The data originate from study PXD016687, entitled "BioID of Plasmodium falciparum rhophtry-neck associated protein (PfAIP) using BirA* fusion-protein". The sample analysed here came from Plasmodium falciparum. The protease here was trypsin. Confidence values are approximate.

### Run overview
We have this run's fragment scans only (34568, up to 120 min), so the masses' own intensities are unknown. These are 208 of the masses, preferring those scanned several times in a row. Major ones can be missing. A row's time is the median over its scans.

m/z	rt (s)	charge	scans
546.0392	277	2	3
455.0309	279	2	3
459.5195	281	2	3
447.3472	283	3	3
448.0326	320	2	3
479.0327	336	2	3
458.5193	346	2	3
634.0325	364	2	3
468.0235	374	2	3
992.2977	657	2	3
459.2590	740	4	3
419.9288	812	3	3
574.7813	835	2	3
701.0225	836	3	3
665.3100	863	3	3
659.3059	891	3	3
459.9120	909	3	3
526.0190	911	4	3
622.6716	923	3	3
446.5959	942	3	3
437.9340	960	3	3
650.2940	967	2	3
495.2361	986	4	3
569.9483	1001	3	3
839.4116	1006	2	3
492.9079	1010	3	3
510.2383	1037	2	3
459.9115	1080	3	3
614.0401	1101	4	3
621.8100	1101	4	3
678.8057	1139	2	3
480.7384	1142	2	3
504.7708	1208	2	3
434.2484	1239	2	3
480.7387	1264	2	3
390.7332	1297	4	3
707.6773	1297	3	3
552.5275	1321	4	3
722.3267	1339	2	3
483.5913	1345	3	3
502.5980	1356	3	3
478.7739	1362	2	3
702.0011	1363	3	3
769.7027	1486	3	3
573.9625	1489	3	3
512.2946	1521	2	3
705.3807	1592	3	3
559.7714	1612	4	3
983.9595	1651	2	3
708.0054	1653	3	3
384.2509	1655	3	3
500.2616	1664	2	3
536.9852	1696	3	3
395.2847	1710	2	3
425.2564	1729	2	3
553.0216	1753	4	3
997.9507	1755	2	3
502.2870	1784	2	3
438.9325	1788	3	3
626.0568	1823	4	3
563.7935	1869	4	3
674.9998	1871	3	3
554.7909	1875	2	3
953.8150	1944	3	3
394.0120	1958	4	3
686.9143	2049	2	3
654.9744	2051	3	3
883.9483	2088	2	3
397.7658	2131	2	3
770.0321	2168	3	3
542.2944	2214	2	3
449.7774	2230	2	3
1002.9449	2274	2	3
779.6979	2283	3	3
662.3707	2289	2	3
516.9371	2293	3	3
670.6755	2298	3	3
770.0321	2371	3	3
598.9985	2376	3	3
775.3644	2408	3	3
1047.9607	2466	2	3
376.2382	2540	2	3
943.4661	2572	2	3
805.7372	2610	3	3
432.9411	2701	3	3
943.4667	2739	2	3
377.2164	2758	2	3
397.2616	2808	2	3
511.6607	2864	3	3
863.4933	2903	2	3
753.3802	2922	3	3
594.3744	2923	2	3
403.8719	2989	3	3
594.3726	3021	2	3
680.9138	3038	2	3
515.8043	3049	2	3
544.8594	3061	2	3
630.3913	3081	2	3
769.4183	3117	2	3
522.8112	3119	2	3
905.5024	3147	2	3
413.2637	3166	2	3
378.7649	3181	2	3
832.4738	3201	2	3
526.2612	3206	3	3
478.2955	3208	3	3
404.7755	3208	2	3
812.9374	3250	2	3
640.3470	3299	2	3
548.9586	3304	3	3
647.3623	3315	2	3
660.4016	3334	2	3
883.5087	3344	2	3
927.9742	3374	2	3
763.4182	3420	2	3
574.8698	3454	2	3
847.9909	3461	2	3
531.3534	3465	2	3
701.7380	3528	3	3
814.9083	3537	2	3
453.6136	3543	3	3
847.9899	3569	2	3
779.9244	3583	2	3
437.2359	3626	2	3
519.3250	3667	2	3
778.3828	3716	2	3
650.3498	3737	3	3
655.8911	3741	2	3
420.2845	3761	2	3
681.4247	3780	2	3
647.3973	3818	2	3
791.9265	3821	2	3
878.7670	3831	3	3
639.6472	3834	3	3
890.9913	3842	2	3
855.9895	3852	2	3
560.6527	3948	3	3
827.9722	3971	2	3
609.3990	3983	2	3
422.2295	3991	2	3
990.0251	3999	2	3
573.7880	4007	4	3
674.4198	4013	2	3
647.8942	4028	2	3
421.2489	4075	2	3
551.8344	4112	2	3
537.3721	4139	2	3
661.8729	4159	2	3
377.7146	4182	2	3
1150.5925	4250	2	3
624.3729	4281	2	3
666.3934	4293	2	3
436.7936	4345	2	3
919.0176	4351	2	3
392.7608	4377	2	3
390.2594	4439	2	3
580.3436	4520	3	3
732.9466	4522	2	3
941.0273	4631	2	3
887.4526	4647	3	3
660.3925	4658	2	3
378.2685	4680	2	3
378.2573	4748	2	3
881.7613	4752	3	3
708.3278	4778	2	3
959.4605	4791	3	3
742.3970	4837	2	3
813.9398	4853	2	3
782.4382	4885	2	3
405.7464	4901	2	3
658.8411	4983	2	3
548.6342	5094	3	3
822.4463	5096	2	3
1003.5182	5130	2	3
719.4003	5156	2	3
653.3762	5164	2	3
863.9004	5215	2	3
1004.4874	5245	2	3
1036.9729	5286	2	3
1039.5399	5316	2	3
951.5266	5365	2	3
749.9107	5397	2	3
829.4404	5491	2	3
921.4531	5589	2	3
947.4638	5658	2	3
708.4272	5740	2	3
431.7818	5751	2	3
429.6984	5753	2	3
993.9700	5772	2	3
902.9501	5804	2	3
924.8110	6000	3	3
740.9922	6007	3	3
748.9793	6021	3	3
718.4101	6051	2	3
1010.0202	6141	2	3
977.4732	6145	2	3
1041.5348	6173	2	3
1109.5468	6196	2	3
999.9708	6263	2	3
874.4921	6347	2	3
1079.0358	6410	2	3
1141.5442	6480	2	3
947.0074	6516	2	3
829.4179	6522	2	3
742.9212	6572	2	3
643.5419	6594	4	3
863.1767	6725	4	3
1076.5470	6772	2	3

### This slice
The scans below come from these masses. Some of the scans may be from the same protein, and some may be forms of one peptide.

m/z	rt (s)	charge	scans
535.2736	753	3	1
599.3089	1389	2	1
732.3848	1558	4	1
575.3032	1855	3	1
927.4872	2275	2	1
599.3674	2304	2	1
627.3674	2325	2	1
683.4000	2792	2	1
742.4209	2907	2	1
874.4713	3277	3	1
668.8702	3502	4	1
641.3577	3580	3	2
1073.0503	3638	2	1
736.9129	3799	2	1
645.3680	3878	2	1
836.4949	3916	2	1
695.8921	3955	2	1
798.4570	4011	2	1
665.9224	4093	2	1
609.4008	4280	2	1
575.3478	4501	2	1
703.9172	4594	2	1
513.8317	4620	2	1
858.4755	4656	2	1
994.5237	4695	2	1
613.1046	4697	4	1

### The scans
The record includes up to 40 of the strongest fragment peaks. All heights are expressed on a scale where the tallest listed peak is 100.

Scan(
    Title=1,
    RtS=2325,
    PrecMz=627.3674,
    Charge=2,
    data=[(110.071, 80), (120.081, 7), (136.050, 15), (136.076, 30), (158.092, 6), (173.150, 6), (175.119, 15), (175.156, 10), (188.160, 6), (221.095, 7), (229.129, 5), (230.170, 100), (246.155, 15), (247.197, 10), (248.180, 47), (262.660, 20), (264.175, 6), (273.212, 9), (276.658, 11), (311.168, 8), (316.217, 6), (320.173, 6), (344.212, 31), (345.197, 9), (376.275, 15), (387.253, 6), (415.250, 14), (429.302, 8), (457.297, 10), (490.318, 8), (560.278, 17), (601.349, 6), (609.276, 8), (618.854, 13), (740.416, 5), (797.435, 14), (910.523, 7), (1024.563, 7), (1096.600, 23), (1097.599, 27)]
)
Peaks accounted for: imm(Y) (136.076), cleaved tag (230.170), a1 (316.217), b1 (344.212), y1 (376.275), a2 (429.302), b2 (457.297), y2 (490.318), b4 (601.349), precursor-NH3^2 (618.854), y4 (740.416), y5 (797.435), y6 (910.523)
Ranking:
- (tmt)-NIGSYNK(tmt)	0.99

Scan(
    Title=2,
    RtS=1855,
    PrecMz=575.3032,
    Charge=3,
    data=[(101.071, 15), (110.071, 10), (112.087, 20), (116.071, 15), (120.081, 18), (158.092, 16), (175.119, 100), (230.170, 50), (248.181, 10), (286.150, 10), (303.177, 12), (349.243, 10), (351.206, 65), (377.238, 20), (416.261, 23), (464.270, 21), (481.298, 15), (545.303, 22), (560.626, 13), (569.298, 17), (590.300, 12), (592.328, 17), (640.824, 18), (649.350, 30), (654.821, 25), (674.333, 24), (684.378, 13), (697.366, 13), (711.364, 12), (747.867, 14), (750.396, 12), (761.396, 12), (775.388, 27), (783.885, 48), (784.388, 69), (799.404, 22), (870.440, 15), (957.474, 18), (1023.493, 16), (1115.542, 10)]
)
Peaks accounted for: imm(Q) (101.071), imm(R-NH3) (112.087), imm(F) (120.081), y1-NH3 (158.092), y1 (175.119), cleaved tag (230.170), y2-NH3 (286.150), y2 (303.177), a1 (349.243), y5^2 (351.206), b1 (377.238), y3 (416.261), b2 (464.270), y4 (545.303), precursor-H2O^3 (569.298), b9^2 (590.300), b3 (592.328), b4 (649.350), b10^2 (654.821), y12^2 (674.333), y5-NH3 (684.378), b11^2 (711.364), b5 (750.396), b12^2 (775.388), y6-NH3 (799.404), y7-NH3 (870.440), y8-NH3 (957.474), b8 (1023.493), y10-NH3 (1115.542)
Ranking:
- (tmt)-FSQGTSADREIQR	0.99

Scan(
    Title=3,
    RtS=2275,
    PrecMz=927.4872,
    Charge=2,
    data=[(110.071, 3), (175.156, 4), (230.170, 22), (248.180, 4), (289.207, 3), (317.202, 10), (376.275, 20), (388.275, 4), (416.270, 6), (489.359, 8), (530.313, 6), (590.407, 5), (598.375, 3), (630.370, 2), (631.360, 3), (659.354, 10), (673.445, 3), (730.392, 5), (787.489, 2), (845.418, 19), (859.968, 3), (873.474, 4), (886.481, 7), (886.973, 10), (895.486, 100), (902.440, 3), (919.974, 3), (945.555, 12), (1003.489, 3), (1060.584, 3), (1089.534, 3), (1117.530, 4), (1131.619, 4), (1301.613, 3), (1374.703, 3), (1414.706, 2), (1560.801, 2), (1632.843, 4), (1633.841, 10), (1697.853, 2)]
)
Peaks accounted for: cleaved tag (230.170), a1 (289.207), b1 (317.202), y1 (376.275), a2 (388.275), b2 (416.270), y2 (489.359), b3 (530.313), y3 (590.407), a4 (631.360), b4 (659.354), y4-CH4SO (673.445), b5 (730.392), y5-CH4SO (787.489), b6 (845.418), precursor-CH4SO^2 (895.486), b7 (902.440), y7-CH4SO (945.555), b8 (1003.489), y8-CH4SO (1060.584), a9 (1089.534), b9 (1117.530), y9-CH4SO (1131.619), b11-CH4SO (1301.613), y11-CH4SO (1374.703), b12-CH4SO (1414.706)
Ranking:
- (tmt)-SVNEADGTNM(ox)TIK(tmt)	0.99

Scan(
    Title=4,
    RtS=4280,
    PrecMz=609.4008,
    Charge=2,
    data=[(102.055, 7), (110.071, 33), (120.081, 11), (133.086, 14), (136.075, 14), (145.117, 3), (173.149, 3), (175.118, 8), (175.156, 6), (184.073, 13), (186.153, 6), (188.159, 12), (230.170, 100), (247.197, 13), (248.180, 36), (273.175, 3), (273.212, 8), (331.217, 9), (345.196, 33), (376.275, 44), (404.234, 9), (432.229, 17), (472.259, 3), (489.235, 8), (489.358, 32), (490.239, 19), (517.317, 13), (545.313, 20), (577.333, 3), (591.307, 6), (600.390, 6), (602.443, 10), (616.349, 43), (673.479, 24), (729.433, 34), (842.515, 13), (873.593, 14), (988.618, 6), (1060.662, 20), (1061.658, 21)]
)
Peaks accounted for: cleaved tag (230.170), b1 (345.196), y1 (376.275), a2 (404.234), b2 (432.229), y2 (489.358), a3 (517.317), b3 (545.313), precursor-H2O^2 (600.390), y3 (602.443), b4 (616.349), y4 (673.479), b5 (729.433), b6 (842.515), y6 (873.593)
Ranking:
- (tmt)-DSIAIIK(tmt)	0.99

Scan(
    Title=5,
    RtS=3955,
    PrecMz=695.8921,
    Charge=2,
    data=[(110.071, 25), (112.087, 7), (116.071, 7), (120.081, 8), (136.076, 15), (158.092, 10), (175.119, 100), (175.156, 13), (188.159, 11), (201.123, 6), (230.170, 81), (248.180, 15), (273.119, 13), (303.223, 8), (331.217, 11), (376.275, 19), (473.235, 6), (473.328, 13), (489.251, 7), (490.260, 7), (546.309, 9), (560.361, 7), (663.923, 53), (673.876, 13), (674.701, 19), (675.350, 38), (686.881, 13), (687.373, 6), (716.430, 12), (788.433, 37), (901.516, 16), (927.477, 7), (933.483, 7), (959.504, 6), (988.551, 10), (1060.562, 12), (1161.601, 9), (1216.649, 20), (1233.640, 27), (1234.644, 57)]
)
Peaks accounted for: imm(R-NH3) (112.087), y1-NH3 (158.092), y1 (175.119), int(IS) (201.123), cleaved tag (230.170), y2-NH3 (273.119), a1 (303.223), b1 (331.217), y4-NH3 (473.235), y4 (490.260), b3 (546.309), b4 (675.350), precursor-H2O^2 (686.881), precursor-NH3^2 (687.373), y6 (716.430), b5 (788.433), b6 (901.516), y8 (959.504), b7 (988.551), y9 (1060.562), b9 (1216.649)
Ranking:
- (tmt)-TTNELISLDR	0.99

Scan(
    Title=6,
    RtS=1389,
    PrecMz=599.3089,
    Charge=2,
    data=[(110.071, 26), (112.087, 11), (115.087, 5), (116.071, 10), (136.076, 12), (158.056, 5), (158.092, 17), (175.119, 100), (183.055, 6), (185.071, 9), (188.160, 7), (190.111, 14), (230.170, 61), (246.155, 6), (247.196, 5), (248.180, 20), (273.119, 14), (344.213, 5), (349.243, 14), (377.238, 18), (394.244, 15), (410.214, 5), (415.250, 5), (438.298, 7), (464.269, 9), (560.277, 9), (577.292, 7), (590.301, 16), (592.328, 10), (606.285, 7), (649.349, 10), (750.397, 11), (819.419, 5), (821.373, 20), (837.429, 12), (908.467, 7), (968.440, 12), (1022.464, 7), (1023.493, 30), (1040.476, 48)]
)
Compared with scan 2, the neutral mass is about 526.28 Da lighter. Recurring here: scan 2's b1, b2, b3, b4, b5, b8 and y1.
Peaks accounted for: imm(R-NH3) (112.087), y1-NH3 (158.092), y1 (175.119), cleaved tag (230.170), y2-NH3 (273.119), a1 (349.243), b1 (377.238), b2 (464.269), precursor-H2O^2 (590.301), b3 (592.328), y6 (606.285), b4 (649.349), b5 (750.397), b6-H2O (819.419), y8 (821.373), b6 (837.429), b7 (908.467), b8 (1023.493)
Ranking:
- (tmt)-FSQGTSADR	0.99

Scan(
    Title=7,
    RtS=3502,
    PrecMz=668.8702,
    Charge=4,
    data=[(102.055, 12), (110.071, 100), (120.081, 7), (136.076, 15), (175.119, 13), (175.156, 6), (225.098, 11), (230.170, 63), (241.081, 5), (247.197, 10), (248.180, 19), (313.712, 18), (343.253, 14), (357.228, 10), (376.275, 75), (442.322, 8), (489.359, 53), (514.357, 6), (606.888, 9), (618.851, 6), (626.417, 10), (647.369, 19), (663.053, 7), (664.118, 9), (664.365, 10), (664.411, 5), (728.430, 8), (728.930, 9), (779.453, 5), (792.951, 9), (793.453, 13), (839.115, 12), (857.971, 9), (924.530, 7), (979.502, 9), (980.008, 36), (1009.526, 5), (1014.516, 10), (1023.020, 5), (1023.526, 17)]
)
Peaks accounted for: imm(E) (102.055), imm(H) (110.071), int(SH) (225.098), cleaved tag (230.170), y3^2 (313.712), b1 (343.253), y4^2 (357.228), y1 (376.275), b2 (442.322), y2 (489.359), b7^2 (606.888), y3 (626.417), b9^2 (728.430), b9^2 M+1 (728.930), b10^2 (792.951), b10^2 M+1 (793.453), b13^2 (979.502), b13^2 M+1 (980.008), b14-NH3^2 (1014.516), b14^2 (1023.020), b14^2 M+1 (1023.526)
Ranking:
- (tmt)-LVINK(tmt)GENEEEEDSHIK(tmt) with an M+2 precursor	0.90
- (tmt)-LVINK(tmt)GEN(deam)EEEEDSHIK(tmt) with an M+1 precursor	0.05

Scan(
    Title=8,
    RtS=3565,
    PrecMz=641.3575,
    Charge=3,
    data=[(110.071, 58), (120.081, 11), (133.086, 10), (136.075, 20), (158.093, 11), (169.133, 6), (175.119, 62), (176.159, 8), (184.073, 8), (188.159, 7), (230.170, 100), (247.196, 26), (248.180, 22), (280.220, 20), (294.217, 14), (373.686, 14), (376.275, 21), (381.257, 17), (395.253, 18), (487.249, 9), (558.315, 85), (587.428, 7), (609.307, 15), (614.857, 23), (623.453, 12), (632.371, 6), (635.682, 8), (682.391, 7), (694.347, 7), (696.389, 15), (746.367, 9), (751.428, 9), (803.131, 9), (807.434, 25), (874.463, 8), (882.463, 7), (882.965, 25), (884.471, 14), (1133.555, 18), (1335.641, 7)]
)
Peaks accounted for: imm(H) (110.071), imm(F) (120.081), imm(Y) (136.075), cleaved tag (230.170), b4^2 (373.686), y1 (376.275), b6^2 (487.249), b3 (609.307), b4 (746.367), y4 (751.428)
Ranking:
- (tmt)-YSEHINPVFNNK(tmt) with an M+2 precursor	0.60

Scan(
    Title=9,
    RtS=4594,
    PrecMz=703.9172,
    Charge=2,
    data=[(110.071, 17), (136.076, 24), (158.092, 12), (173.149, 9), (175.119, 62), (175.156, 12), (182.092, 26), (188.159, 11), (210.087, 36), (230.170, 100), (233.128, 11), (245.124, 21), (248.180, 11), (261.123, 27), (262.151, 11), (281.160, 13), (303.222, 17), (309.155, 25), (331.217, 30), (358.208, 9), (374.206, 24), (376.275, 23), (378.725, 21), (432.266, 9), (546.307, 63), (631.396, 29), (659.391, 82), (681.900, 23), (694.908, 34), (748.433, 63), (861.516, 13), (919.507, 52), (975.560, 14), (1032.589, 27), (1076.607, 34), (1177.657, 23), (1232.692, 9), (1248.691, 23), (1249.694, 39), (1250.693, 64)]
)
Peaks accounted for: imm(Y) (136.076), y1-NH3 (158.092), y1 (175.119), cleaved tag (230.170), int(PY-CO) (233.128), y2-NH3 (245.124), int(PY) (261.123), y2 (262.151), a1 (303.222), b1 (331.217), y3-NH3 (358.208), int(IPY) (374.206), b2 (432.266), b3 (546.307), a4 (631.396), b4 (659.391), precursor-H2O^2 (694.908), y6 (748.433), y7 (861.516), b6 (919.507), y8 (975.560), b7 (1032.589), y9 (1076.607)
Ranking:
- (tmt)-TTNIPYIISR	0.99

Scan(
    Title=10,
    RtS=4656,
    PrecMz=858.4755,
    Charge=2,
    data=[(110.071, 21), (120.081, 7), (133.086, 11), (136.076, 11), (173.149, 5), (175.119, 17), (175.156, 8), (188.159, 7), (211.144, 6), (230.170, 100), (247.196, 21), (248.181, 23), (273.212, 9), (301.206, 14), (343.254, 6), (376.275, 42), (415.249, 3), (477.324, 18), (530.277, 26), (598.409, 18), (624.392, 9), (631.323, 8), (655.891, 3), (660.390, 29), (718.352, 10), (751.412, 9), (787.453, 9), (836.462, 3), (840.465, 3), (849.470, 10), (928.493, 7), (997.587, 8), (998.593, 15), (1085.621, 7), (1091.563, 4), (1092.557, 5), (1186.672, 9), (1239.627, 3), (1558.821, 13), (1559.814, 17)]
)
Peaks accounted for: imm(F) (120.081), imm(Y) (136.076), cleaved tag (230.170), a1 (273.212), b1 (301.206), y1 (376.275), b2 (415.249), y2 (477.324), b3 (530.277), y3 (624.392), b4 (631.323), b5 (718.352), y4 (787.453), precursor-NH3^2 (849.470), b7 (928.493), y6 (997.587), y6 M+1 (998.593), b8 (1091.563), b8 M+1 (1092.557)
Ranking:
- (tmt)-ANDTSPLYFTK(tmt) with an M+1 precursor	0.99

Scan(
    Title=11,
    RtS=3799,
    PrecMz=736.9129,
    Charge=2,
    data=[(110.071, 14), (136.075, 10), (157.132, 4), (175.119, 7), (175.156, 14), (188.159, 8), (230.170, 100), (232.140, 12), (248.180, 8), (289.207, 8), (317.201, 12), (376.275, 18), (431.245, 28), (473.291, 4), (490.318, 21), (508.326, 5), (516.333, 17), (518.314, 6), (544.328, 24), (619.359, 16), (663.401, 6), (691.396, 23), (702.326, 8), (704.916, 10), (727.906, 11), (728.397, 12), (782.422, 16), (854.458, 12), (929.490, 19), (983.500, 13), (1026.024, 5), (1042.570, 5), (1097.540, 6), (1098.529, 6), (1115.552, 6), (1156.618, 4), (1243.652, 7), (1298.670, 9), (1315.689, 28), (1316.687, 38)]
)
Peaks accounted for: imm(Y) (136.075), cleaved tag (230.170), a1 (289.207), b1 (317.201), y1 (376.275), b2 (431.245), y2-NH3 (473.291), y2 (490.318), a3 (516.333), b3 (544.328), y3 (619.359), a4 (663.401), b4 (691.396), precursor-H2O^2 (727.906), precursor-NH3^2 (728.397), y4 (782.422), b5 (854.458), y5 (929.490), b6 (983.500), y6 (1042.570), b7 (1097.540), y7 (1156.618)
Ranking:
- (tmt)-SNIFYENK(tmt)	0.99

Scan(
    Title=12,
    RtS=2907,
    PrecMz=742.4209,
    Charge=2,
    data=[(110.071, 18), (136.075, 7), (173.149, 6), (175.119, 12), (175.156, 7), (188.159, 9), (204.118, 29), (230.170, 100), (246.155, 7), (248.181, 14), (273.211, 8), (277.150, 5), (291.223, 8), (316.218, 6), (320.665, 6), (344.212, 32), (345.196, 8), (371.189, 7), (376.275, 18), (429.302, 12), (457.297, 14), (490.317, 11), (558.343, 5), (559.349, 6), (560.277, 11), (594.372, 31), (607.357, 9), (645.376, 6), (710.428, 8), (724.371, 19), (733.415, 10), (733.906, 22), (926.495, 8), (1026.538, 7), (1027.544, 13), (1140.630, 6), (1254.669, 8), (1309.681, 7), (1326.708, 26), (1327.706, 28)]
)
Peaks accounted for: cleaved tag (230.170), a1 (316.218), b1 (344.212), y1 (376.275), a2 (429.302), b2 (457.297), y2 (490.317), b3 (558.343), b3 M+1 (559.349), b4 (645.376), y4-H2O (733.415), y7 (1026.538), y7 M+1 (1027.544)
Ranking:
- (tmt)-NITSSNFNK(tmt) with an M+1 precursor	0.99

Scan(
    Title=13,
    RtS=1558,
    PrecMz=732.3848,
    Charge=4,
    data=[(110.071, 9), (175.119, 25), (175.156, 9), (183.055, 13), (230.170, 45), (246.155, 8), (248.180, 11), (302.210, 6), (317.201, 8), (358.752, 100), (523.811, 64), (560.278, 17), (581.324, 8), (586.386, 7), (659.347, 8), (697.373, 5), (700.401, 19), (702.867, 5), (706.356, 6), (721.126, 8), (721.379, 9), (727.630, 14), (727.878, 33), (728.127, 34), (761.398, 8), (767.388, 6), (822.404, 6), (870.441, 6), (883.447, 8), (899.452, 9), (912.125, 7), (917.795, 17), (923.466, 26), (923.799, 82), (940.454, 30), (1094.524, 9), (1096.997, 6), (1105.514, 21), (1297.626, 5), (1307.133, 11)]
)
Peaks accounted for: y1 (175.119), cleaved tag (230.170), y3^2 (302.210), b1 (317.201), y4^2 (358.752), y7^2 (523.811), y8^2 (581.324), y3-NH3 (586.386), y10^2 (702.867), b5 (706.356), precursor-H2O^4 (727.630), precursor-NH3^4 (727.878), precursor-NH3^4 M+1 (728.127), b10^2 (761.398), y11^2 (767.388), y19^3 (870.441), b19^3 (917.795), b13^2 (940.454), b16-NH3^2 (1096.997), b16^2 (1105.514)
Ranking:
- (tmt)-SSTSNNNTK(tmt)ENEDTNDIAK(tmt)R with an M+1 precursor	0.90

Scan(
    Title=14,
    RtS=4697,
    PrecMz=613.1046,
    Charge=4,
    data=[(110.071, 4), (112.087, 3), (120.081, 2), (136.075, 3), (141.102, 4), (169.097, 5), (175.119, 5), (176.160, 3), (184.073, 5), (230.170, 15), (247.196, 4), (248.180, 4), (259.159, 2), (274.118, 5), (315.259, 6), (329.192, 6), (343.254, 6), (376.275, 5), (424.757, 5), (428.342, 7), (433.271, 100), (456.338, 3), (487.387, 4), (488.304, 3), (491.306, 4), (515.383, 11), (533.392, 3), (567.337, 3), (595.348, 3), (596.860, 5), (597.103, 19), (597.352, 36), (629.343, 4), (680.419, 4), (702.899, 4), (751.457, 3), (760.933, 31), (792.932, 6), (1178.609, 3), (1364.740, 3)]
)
Peaks accounted for: imm(R-NH3) (112.087), int(PA-CO) (141.102), int(PA) (169.097), y1 (175.119), cleaved tag (230.170), a1 (315.259), y3 (329.192), b1 (343.254), y8-NH3^2 (424.757), a2 (428.342), y8^2 (433.271), b2 (456.338), y5-NH3 (567.337), y11^2 (596.860), precursor-CH4SO^4 (597.103), precursor-CH4SO^4 M+1 (597.352), b9^2 (629.343), y6-NH3 (680.419), y13^2 (702.899), y7-NH3 (751.457), b12^2 (792.932)
Ranking:
- (tmt)-IIM(ox)ATNRPDVLDPALVRPGR	0.90

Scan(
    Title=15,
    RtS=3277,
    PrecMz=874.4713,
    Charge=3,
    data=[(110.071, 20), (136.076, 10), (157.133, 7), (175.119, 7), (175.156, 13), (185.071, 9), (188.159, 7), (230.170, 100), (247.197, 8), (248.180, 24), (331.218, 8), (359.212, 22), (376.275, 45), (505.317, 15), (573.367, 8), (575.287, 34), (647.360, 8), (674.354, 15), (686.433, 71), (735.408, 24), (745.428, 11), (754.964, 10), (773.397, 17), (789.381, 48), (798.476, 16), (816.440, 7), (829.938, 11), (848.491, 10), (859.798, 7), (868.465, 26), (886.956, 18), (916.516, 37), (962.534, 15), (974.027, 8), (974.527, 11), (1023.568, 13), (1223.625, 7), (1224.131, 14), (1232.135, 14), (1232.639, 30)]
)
Peaks accounted for: cleaved tag (230.170), a1 (331.218), b1 (359.212), y1 (376.275), y2 (505.317), b3 (575.287), b4 (674.354), y4 (735.408), b10^2 (773.397), b5 (789.381), b11^2 (829.938), y5 (848.491), precursor-NH3^3 (868.465), b12^2 (886.956), y12^2 (916.516), y6 (962.534), y13^2 (974.027), y13^2 M+1 (974.527), y14^2 (1023.568)
Ranking:
- (tmt)-ETDVN(deam)GNK(tmt)NNINITEEK(tmt) with an M+1 precursor	0.90

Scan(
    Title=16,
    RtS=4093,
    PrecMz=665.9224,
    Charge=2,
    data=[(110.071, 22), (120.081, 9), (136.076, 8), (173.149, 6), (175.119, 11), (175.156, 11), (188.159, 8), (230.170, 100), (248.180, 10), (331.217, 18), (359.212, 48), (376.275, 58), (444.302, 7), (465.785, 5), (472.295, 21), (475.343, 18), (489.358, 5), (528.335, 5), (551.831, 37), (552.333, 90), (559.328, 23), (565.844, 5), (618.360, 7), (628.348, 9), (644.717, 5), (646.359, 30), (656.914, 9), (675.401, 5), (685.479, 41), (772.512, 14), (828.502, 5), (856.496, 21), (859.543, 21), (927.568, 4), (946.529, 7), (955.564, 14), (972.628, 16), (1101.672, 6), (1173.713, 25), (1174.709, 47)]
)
Peaks accounted for: cleaved tag (230.170), a1 (331.217), b1 (359.212), y1 (376.275), a2 (444.302), b2 (472.295), y2 (475.343), b3 (559.328), b4-H2O (628.348), b4 (646.359), precursor-H2O^2 (656.914), y4 (685.479), y5 (772.512), a6 (828.502), b6 (856.496), y6 (859.543), a7 (927.568), b7 (955.564), y7 (972.628)
Ranking:
- (tmt)-ELSSPLVK(tmt)	0.90

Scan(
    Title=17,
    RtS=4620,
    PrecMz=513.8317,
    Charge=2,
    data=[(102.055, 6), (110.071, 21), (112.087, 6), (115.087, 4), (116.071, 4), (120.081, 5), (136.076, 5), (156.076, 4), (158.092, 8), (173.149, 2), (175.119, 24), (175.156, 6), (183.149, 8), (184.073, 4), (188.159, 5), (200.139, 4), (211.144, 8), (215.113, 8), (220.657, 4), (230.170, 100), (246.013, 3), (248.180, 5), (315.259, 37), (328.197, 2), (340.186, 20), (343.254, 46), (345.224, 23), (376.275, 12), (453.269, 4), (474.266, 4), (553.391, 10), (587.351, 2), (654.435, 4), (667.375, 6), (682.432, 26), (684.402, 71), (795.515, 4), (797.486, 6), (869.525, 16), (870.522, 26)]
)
Peaks accounted for: imm(E) (102.055), imm(R-NH3) (112.087), y1-NH3 (158.092), y1 (175.119), int(PL-CO) (183.149), int(PL) (211.144), y2-NH3 (215.113), cleaved tag (230.170), a1 (315.259), y3-NH3 (328.197), int(PLE) (340.186), b1 (343.254), y3 (345.224), int(PLEI) (453.269), y4 (474.266), b3 (553.391), y5 (587.351), a4 (654.435), y6-NH3 (667.375), b4 (682.432), y6 (684.402), b5 (795.515)
Ranking:
- (tmt)-IPLEIGR	0.99

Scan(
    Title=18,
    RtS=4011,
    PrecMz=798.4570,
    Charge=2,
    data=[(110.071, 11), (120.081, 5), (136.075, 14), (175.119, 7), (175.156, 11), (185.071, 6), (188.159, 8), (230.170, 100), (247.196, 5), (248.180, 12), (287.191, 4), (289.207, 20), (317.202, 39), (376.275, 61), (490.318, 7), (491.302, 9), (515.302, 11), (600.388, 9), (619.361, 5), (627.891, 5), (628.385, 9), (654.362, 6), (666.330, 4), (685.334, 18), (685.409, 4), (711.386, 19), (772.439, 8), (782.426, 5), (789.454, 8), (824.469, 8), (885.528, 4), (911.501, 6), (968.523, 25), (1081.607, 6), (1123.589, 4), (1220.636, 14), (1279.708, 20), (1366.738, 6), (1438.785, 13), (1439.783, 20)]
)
Peaks accounted for: imm(Y) (136.075), cleaved tag (230.170), a1 (289.207), b1 (317.202), y1 (376.275), y2 (491.302), b3 (515.302), a4 (600.388), b4 (628.385), y3 (654.362), b5 (685.409), y4 (711.386), b6 (772.439), precursor-H2O^2 (789.454), y5 (824.469), b7 (885.528), y6 (911.501), y7 (968.523), y8 (1081.607), b10 (1220.636), y10 (1279.708)
Ranking:
- (tmt)-SPTIGSLGYDK(tmt)	0.99

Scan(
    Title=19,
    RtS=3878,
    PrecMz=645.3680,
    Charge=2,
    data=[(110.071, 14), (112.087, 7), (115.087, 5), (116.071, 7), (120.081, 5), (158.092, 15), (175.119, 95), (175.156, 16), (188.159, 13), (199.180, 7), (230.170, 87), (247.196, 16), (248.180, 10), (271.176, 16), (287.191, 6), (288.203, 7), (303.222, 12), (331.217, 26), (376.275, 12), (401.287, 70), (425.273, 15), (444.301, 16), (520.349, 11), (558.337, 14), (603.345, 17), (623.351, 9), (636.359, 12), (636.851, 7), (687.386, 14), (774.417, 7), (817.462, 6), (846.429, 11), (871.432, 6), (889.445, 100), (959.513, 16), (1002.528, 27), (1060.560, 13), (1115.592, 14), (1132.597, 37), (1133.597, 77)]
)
Peaks accounted for: imm(R-NH3) (112.087), y1-NH3 (158.092), y1 (175.119), cleaved tag (230.170), y2-NH3 (271.176), y2 (288.203), a1 (303.222), b1 (331.217), y3 (401.287), b2 (444.301), y5 (603.345), precursor-H2O^2 (636.359), precursor-NH3^2 (636.851), b4 (687.386), b5 (774.417), y7 (846.429), b6-H2O (871.432), b6 (889.445), y8 (959.513), b7 (1002.528)
Ranking:
- (tmt)-TINESDLLR	0.99

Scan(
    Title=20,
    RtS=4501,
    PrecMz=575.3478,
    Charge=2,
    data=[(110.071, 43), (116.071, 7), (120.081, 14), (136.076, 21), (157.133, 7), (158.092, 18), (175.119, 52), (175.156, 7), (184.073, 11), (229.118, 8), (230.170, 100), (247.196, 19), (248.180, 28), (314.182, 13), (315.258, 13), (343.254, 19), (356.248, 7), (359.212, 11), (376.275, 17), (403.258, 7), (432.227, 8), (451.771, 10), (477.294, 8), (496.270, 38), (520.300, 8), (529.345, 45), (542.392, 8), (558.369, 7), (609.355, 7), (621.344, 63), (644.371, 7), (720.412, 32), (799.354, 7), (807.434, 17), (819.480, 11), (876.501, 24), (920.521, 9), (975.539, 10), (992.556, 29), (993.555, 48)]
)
Peaks accounted for: imm(Y) (136.076), y1-NH3 (158.092), y1 (175.119), cleaved tag (230.170), y3-NH3 (314.182), a1 (315.258), b1 (343.254), y5 (529.345), b3 (621.344), y6 (644.371), b4 (720.412), y7 (807.434), b5 (819.480), b6 (876.501)
Ranking:
- (tmt)-LYDVVGVR	0.99

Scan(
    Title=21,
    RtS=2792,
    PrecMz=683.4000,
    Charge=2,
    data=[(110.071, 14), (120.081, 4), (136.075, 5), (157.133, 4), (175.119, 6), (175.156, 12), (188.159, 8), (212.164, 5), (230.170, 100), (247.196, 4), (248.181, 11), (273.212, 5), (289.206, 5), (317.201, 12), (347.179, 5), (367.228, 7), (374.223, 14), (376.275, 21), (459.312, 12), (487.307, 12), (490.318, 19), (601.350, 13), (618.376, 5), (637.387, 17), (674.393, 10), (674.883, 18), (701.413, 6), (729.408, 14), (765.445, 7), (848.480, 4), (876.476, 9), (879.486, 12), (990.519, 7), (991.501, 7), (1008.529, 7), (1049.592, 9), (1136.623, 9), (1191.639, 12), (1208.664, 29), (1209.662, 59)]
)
Peaks accounted for: imm(F) (120.081), cleaved tag (230.170), a1 (289.206), b1 (317.201), b2 (374.223), y1 (376.275), a3 (459.312), b3 (487.307), y2 (490.318), b4 (601.350), y3 (637.387), precursor-H2O^2 (674.393), precursor-NH3^2 (674.883), a5 (701.413), b5 (729.408), y4 (765.445), a6 (848.480), b6 (876.476), y5 (879.486), b7 (990.519), y7 (1049.592)
Ranking:
- (tmt)-SGINQFNK(tmt)	0.99

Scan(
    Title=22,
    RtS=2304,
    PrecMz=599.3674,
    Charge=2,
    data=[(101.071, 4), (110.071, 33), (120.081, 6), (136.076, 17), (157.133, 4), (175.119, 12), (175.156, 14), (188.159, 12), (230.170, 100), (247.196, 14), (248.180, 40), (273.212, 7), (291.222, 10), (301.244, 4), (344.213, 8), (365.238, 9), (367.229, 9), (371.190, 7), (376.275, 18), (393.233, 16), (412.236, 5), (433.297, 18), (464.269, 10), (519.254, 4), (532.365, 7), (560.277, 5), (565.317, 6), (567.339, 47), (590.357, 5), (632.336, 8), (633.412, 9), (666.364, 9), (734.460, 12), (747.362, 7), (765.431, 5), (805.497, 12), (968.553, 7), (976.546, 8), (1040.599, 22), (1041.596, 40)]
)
Peaks accounted for: imm(Y) (136.076), cleaved tag (230.170), a1 (365.238), y1 (376.275), b1 (393.233), y2 (433.297), b2 (464.269), y3 (532.365), b3 (565.317), precursor-H2O^2 (590.357), y4 (633.412), b4 (666.364), y5 (734.460), b5 (765.431), y6 (805.497)
Ranking:
- (tmt)-YATTVGK(tmt)	0.99

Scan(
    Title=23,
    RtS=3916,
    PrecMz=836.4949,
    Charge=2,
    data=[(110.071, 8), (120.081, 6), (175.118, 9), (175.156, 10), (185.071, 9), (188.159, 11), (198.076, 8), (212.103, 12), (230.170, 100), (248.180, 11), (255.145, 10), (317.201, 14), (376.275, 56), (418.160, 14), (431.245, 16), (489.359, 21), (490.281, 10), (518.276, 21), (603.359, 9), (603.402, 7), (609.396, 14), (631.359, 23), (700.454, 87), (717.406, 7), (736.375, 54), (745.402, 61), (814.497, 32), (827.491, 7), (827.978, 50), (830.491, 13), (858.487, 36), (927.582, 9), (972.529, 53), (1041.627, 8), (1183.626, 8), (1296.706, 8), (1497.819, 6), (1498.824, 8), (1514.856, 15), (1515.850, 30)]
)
Peaks accounted for: int(NP) (212.103), cleaved tag (230.170), b1 (317.201), y1 (376.275), b2 (431.245), y2 (489.359), a3 (490.281), b3 (518.276), y3 (603.402), b4 (631.359), y4 (700.454), a5 (717.406), b5 (745.402), y5 (814.497), precursor-H2O^2 (827.491), precursor-NH3^2 (827.978), a6 (830.491), b6 (858.487), y6 (927.582), b7 (972.529), y7 (1041.627), b9 (1183.626), b10 (1296.706)
Ranking:
- (tmt)-SNSLNINPNIK(tmt)	0.99

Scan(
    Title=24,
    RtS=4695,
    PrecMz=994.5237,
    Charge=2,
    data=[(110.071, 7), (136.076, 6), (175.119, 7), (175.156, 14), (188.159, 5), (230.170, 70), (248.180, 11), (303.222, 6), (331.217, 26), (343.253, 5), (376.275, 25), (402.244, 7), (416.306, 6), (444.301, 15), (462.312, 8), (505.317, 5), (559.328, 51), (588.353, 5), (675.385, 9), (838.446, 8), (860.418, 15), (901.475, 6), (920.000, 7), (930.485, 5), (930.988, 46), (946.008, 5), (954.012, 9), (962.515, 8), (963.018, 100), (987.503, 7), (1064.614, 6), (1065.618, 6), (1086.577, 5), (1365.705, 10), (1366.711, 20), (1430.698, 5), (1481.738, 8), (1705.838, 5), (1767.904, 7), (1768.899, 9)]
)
Peaks accounted for: imm(Y) (136.076), cleaved tag (230.170), a1 (303.222), b1 (331.217), y1 (376.275), a2 (416.306), b2 (444.301), y2 (505.317), b3 (559.328), y3-CH4SO (588.353), y4-CH4SO (675.385), y5-CH4SO (838.446), b6 (860.418), precursor-CH4SO^2 (962.515), y7-CH4SO (1064.614), y7-CH4SO M+1 (1065.618), b8 (1086.577), y10-CH4SO (1365.705)
Ranking:
- (tmt)-TIN(deam)GEDILYSM(ox)EK(tmt)	0.99

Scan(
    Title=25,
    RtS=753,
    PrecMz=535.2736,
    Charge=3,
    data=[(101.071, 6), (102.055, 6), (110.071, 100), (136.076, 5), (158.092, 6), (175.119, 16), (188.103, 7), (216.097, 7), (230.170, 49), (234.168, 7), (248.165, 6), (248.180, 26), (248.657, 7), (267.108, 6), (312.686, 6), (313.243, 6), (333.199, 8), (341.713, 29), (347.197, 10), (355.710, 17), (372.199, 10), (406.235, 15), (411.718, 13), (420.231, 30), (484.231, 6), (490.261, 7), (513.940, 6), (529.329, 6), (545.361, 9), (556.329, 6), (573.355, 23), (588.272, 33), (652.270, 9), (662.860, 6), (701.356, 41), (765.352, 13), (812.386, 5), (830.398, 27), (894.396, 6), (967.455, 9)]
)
Peaks accounted for: imm(E) (102.055), imm(H) (110.071), y1-NH3 (158.092), y1 (175.119), a2 (188.103), b2 (216.097), cleaved tag (230.170), int(HE) (267.108), b4-NH3^2 (347.197), b4^2 (355.710), y3-CH4SO (372.199), b5-NH3^2 (411.718), b5^2 (420.231), precursor-CH4SO^3 (513.940), a3 (545.361), b3-NH3 (556.329), b3 (573.355), y5-CH4SO (588.272), y5 (652.270), y6-CH4SO (701.356), y6 (765.352), y7-CH4SO (830.398), y7 (894.396), y8-CH4SO (967.455)
Ranking:
- NTK(tmt)HEISEM(ox)NR	0.99

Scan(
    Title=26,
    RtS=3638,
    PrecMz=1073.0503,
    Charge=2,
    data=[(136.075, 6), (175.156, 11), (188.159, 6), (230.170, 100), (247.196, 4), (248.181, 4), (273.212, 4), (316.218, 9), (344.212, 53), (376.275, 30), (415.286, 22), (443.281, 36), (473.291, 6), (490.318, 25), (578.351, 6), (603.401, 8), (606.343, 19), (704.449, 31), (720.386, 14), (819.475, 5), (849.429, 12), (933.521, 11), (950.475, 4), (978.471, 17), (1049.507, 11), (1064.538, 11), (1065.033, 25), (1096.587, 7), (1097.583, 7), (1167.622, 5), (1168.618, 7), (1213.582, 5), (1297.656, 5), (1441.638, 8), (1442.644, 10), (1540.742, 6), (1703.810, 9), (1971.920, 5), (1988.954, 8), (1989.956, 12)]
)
Peaks accounted for: imm(Y) (136.075), cleaved tag (230.170), a1 (316.218), b1 (344.212), y1 (376.275), a2 (415.286), b2 (443.281), y2-NH3 (473.291), y2 (490.318), a3 (578.351), y3 (603.401), b3 (606.343), y4 (704.449), b4 (720.386), y5 (819.475), b5 (849.429), y6 (933.521), a6 (950.475), b6 (978.471), b7 (1049.507), precursor-NH3^2 (1064.538), precursor-NH3^2 M+1 (1065.033), y7 (1096.587), y7 M+1 (1097.583), y8 (1167.622), y8 M+1 (1168.618), b10 (1441.638), b10 M+1 (1442.644)
Ranking:
- (tmt)-NVYNEEAYNDTLNK(tmt)	0.99

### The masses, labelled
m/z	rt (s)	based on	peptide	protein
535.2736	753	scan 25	NTK(tmt)HEISEM(ox)NR	KRT5 of Homo sapiens (or a close relative), a contaminant
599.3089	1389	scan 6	(tmt)-FSQGTSADR	26S protease regulatory subunit 10B, putative (Q8IEQ1)
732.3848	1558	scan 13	(tmt)-SSTSNNNTK(tmt)ENEDTNDIAK(tmt)R with an M+1 precursor	VPS13 domain-containing protein, putative (C0H5H6)
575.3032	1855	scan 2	(tmt)-FSQGTSADREIQR	26S protease regulatory subunit 10B, putative (Q8IEQ1)
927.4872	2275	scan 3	(tmt)-SVNEADGTNM(ox)TIK(tmt)	VPS13 domain-containing protein, putative (C0H5H6)
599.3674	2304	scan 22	(tmt)-YATTVGK(tmt)	DNA topoisomerase 1 (Q26024)
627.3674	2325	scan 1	(tmt)-NIGSYNK(tmt)	Uncharacterized protein (C0H577)
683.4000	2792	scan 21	(tmt)-SGINQFNK(tmt)	VPS13 domain-containing protein, putative (C0H5H6)
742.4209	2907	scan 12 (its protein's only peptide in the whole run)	(tmt)-NITSSNFNK(tmt) with an M+1 precursor	E3 SUMO-protein ligase PIAS, putative (A0A5K1K9G1) (rests on one peptide)
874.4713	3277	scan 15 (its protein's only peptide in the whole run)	(tmt)-ETDVN(deam)GNK(tmt)NNINITEEK(tmt) with an M+1 precursor	RING-type E3 ubiquitin transferase (C6KTA9) (rests on one peptide)
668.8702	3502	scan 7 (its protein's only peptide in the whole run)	(tmt)-LVINK(tmt)GENEEEEDSHIK(tmt) with an M+2 precursor	RNA-binding protein 25, putative (C6KSU9) (rests on one peptide)
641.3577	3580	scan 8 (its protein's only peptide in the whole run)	(tmt)-YSEHINPVFNNK(tmt) with an M+2 precursor (uncertain)	PH domain-containing protein (Q8IJK6), if the peptide is right (rests on one peptide)
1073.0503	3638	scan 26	(tmt)-NVYNEEAYNDTLNK(tmt)	VPS13 domain-containing protein, putative (C0H5H6)
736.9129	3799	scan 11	(tmt)-SNIFYENK(tmt)	VPS13 domain-containing protein, putative (C0H5H6)
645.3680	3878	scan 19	(tmt)-TINESDLLR	VPS13 domain-containing protein, putative (C0H5H6)
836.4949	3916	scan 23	(tmt)-SNSLNINPNIK(tmt)	VPS13 domain-containing protein, putative (C0H5H6)
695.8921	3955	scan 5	(tmt)-TTNELISLDR	VPS13 domain-containing protein, putative (C0H5H6)
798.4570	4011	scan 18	(tmt)-SPTIGSLGYDK(tmt)	Uncharacterized protein (C0H577)
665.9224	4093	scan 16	(tmt)-ELSSPLVK(tmt)	VPS13 domain-containing protein, putative (C0H5H6)
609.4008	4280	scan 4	(tmt)-DSIAIIK(tmt)	Basal complex protein BCP1 (Q8ILA2)
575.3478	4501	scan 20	(tmt)-LYDVVGVR	VPS13 domain-containing protein, putative (C0H5H6)
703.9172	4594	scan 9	(tmt)-TTNIPYIISR	VPS13 domain-containing protein, putative (C0H5H6)
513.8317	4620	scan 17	(tmt)-IPLEIGR	VPS13 domain-containing protein, putative (C0H5H6)
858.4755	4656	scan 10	(tmt)-ANDTSPLYFTK(tmt) with an M+1 precursor	VPS13 domain-containing protein, putative (C0H5H6)
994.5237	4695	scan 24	(tmt)-TIN(deam)GEDILYSM(ox)EK(tmt)	nf-yb
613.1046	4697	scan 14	(tmt)-IIM(ox)ATNRPDVLDPALVRPGR	26S protease regulatory subunit 10B, putative (Q8IEQ1)

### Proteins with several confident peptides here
- Scans 1 and 18: 2 peptides of Uncharacterized protein (PF3D7_0930800, C0H577). These scans cover residues 2505-2511 and 3180-3190 of its 4568 residues.
- Scans 2, 6 and 14: 3 peptides of 26S protease regulatory subunit 10B, putative (PF3D7_1306400, Q8IEQ1). These scans cover residues 247-259 and 279-298 of its 393 residues.
- Scans 3, 5, 9, 10, 11, 13, 16, 17, 19, 20, 21, 23 and 26: 13 peptides of VPS13 domain-containing protein, putative (PF3D7_1346400, C0H5H6). These scans cover residues 546-553, 1537-1544, 1846-1853, 2083-2102, 2576-2589, 3646-3658, 3745-3754, 4292-4302, 4602-4609, 4874-4883, 4916-4926, 5439-5447 and 5692-5698 of its 5988 residues.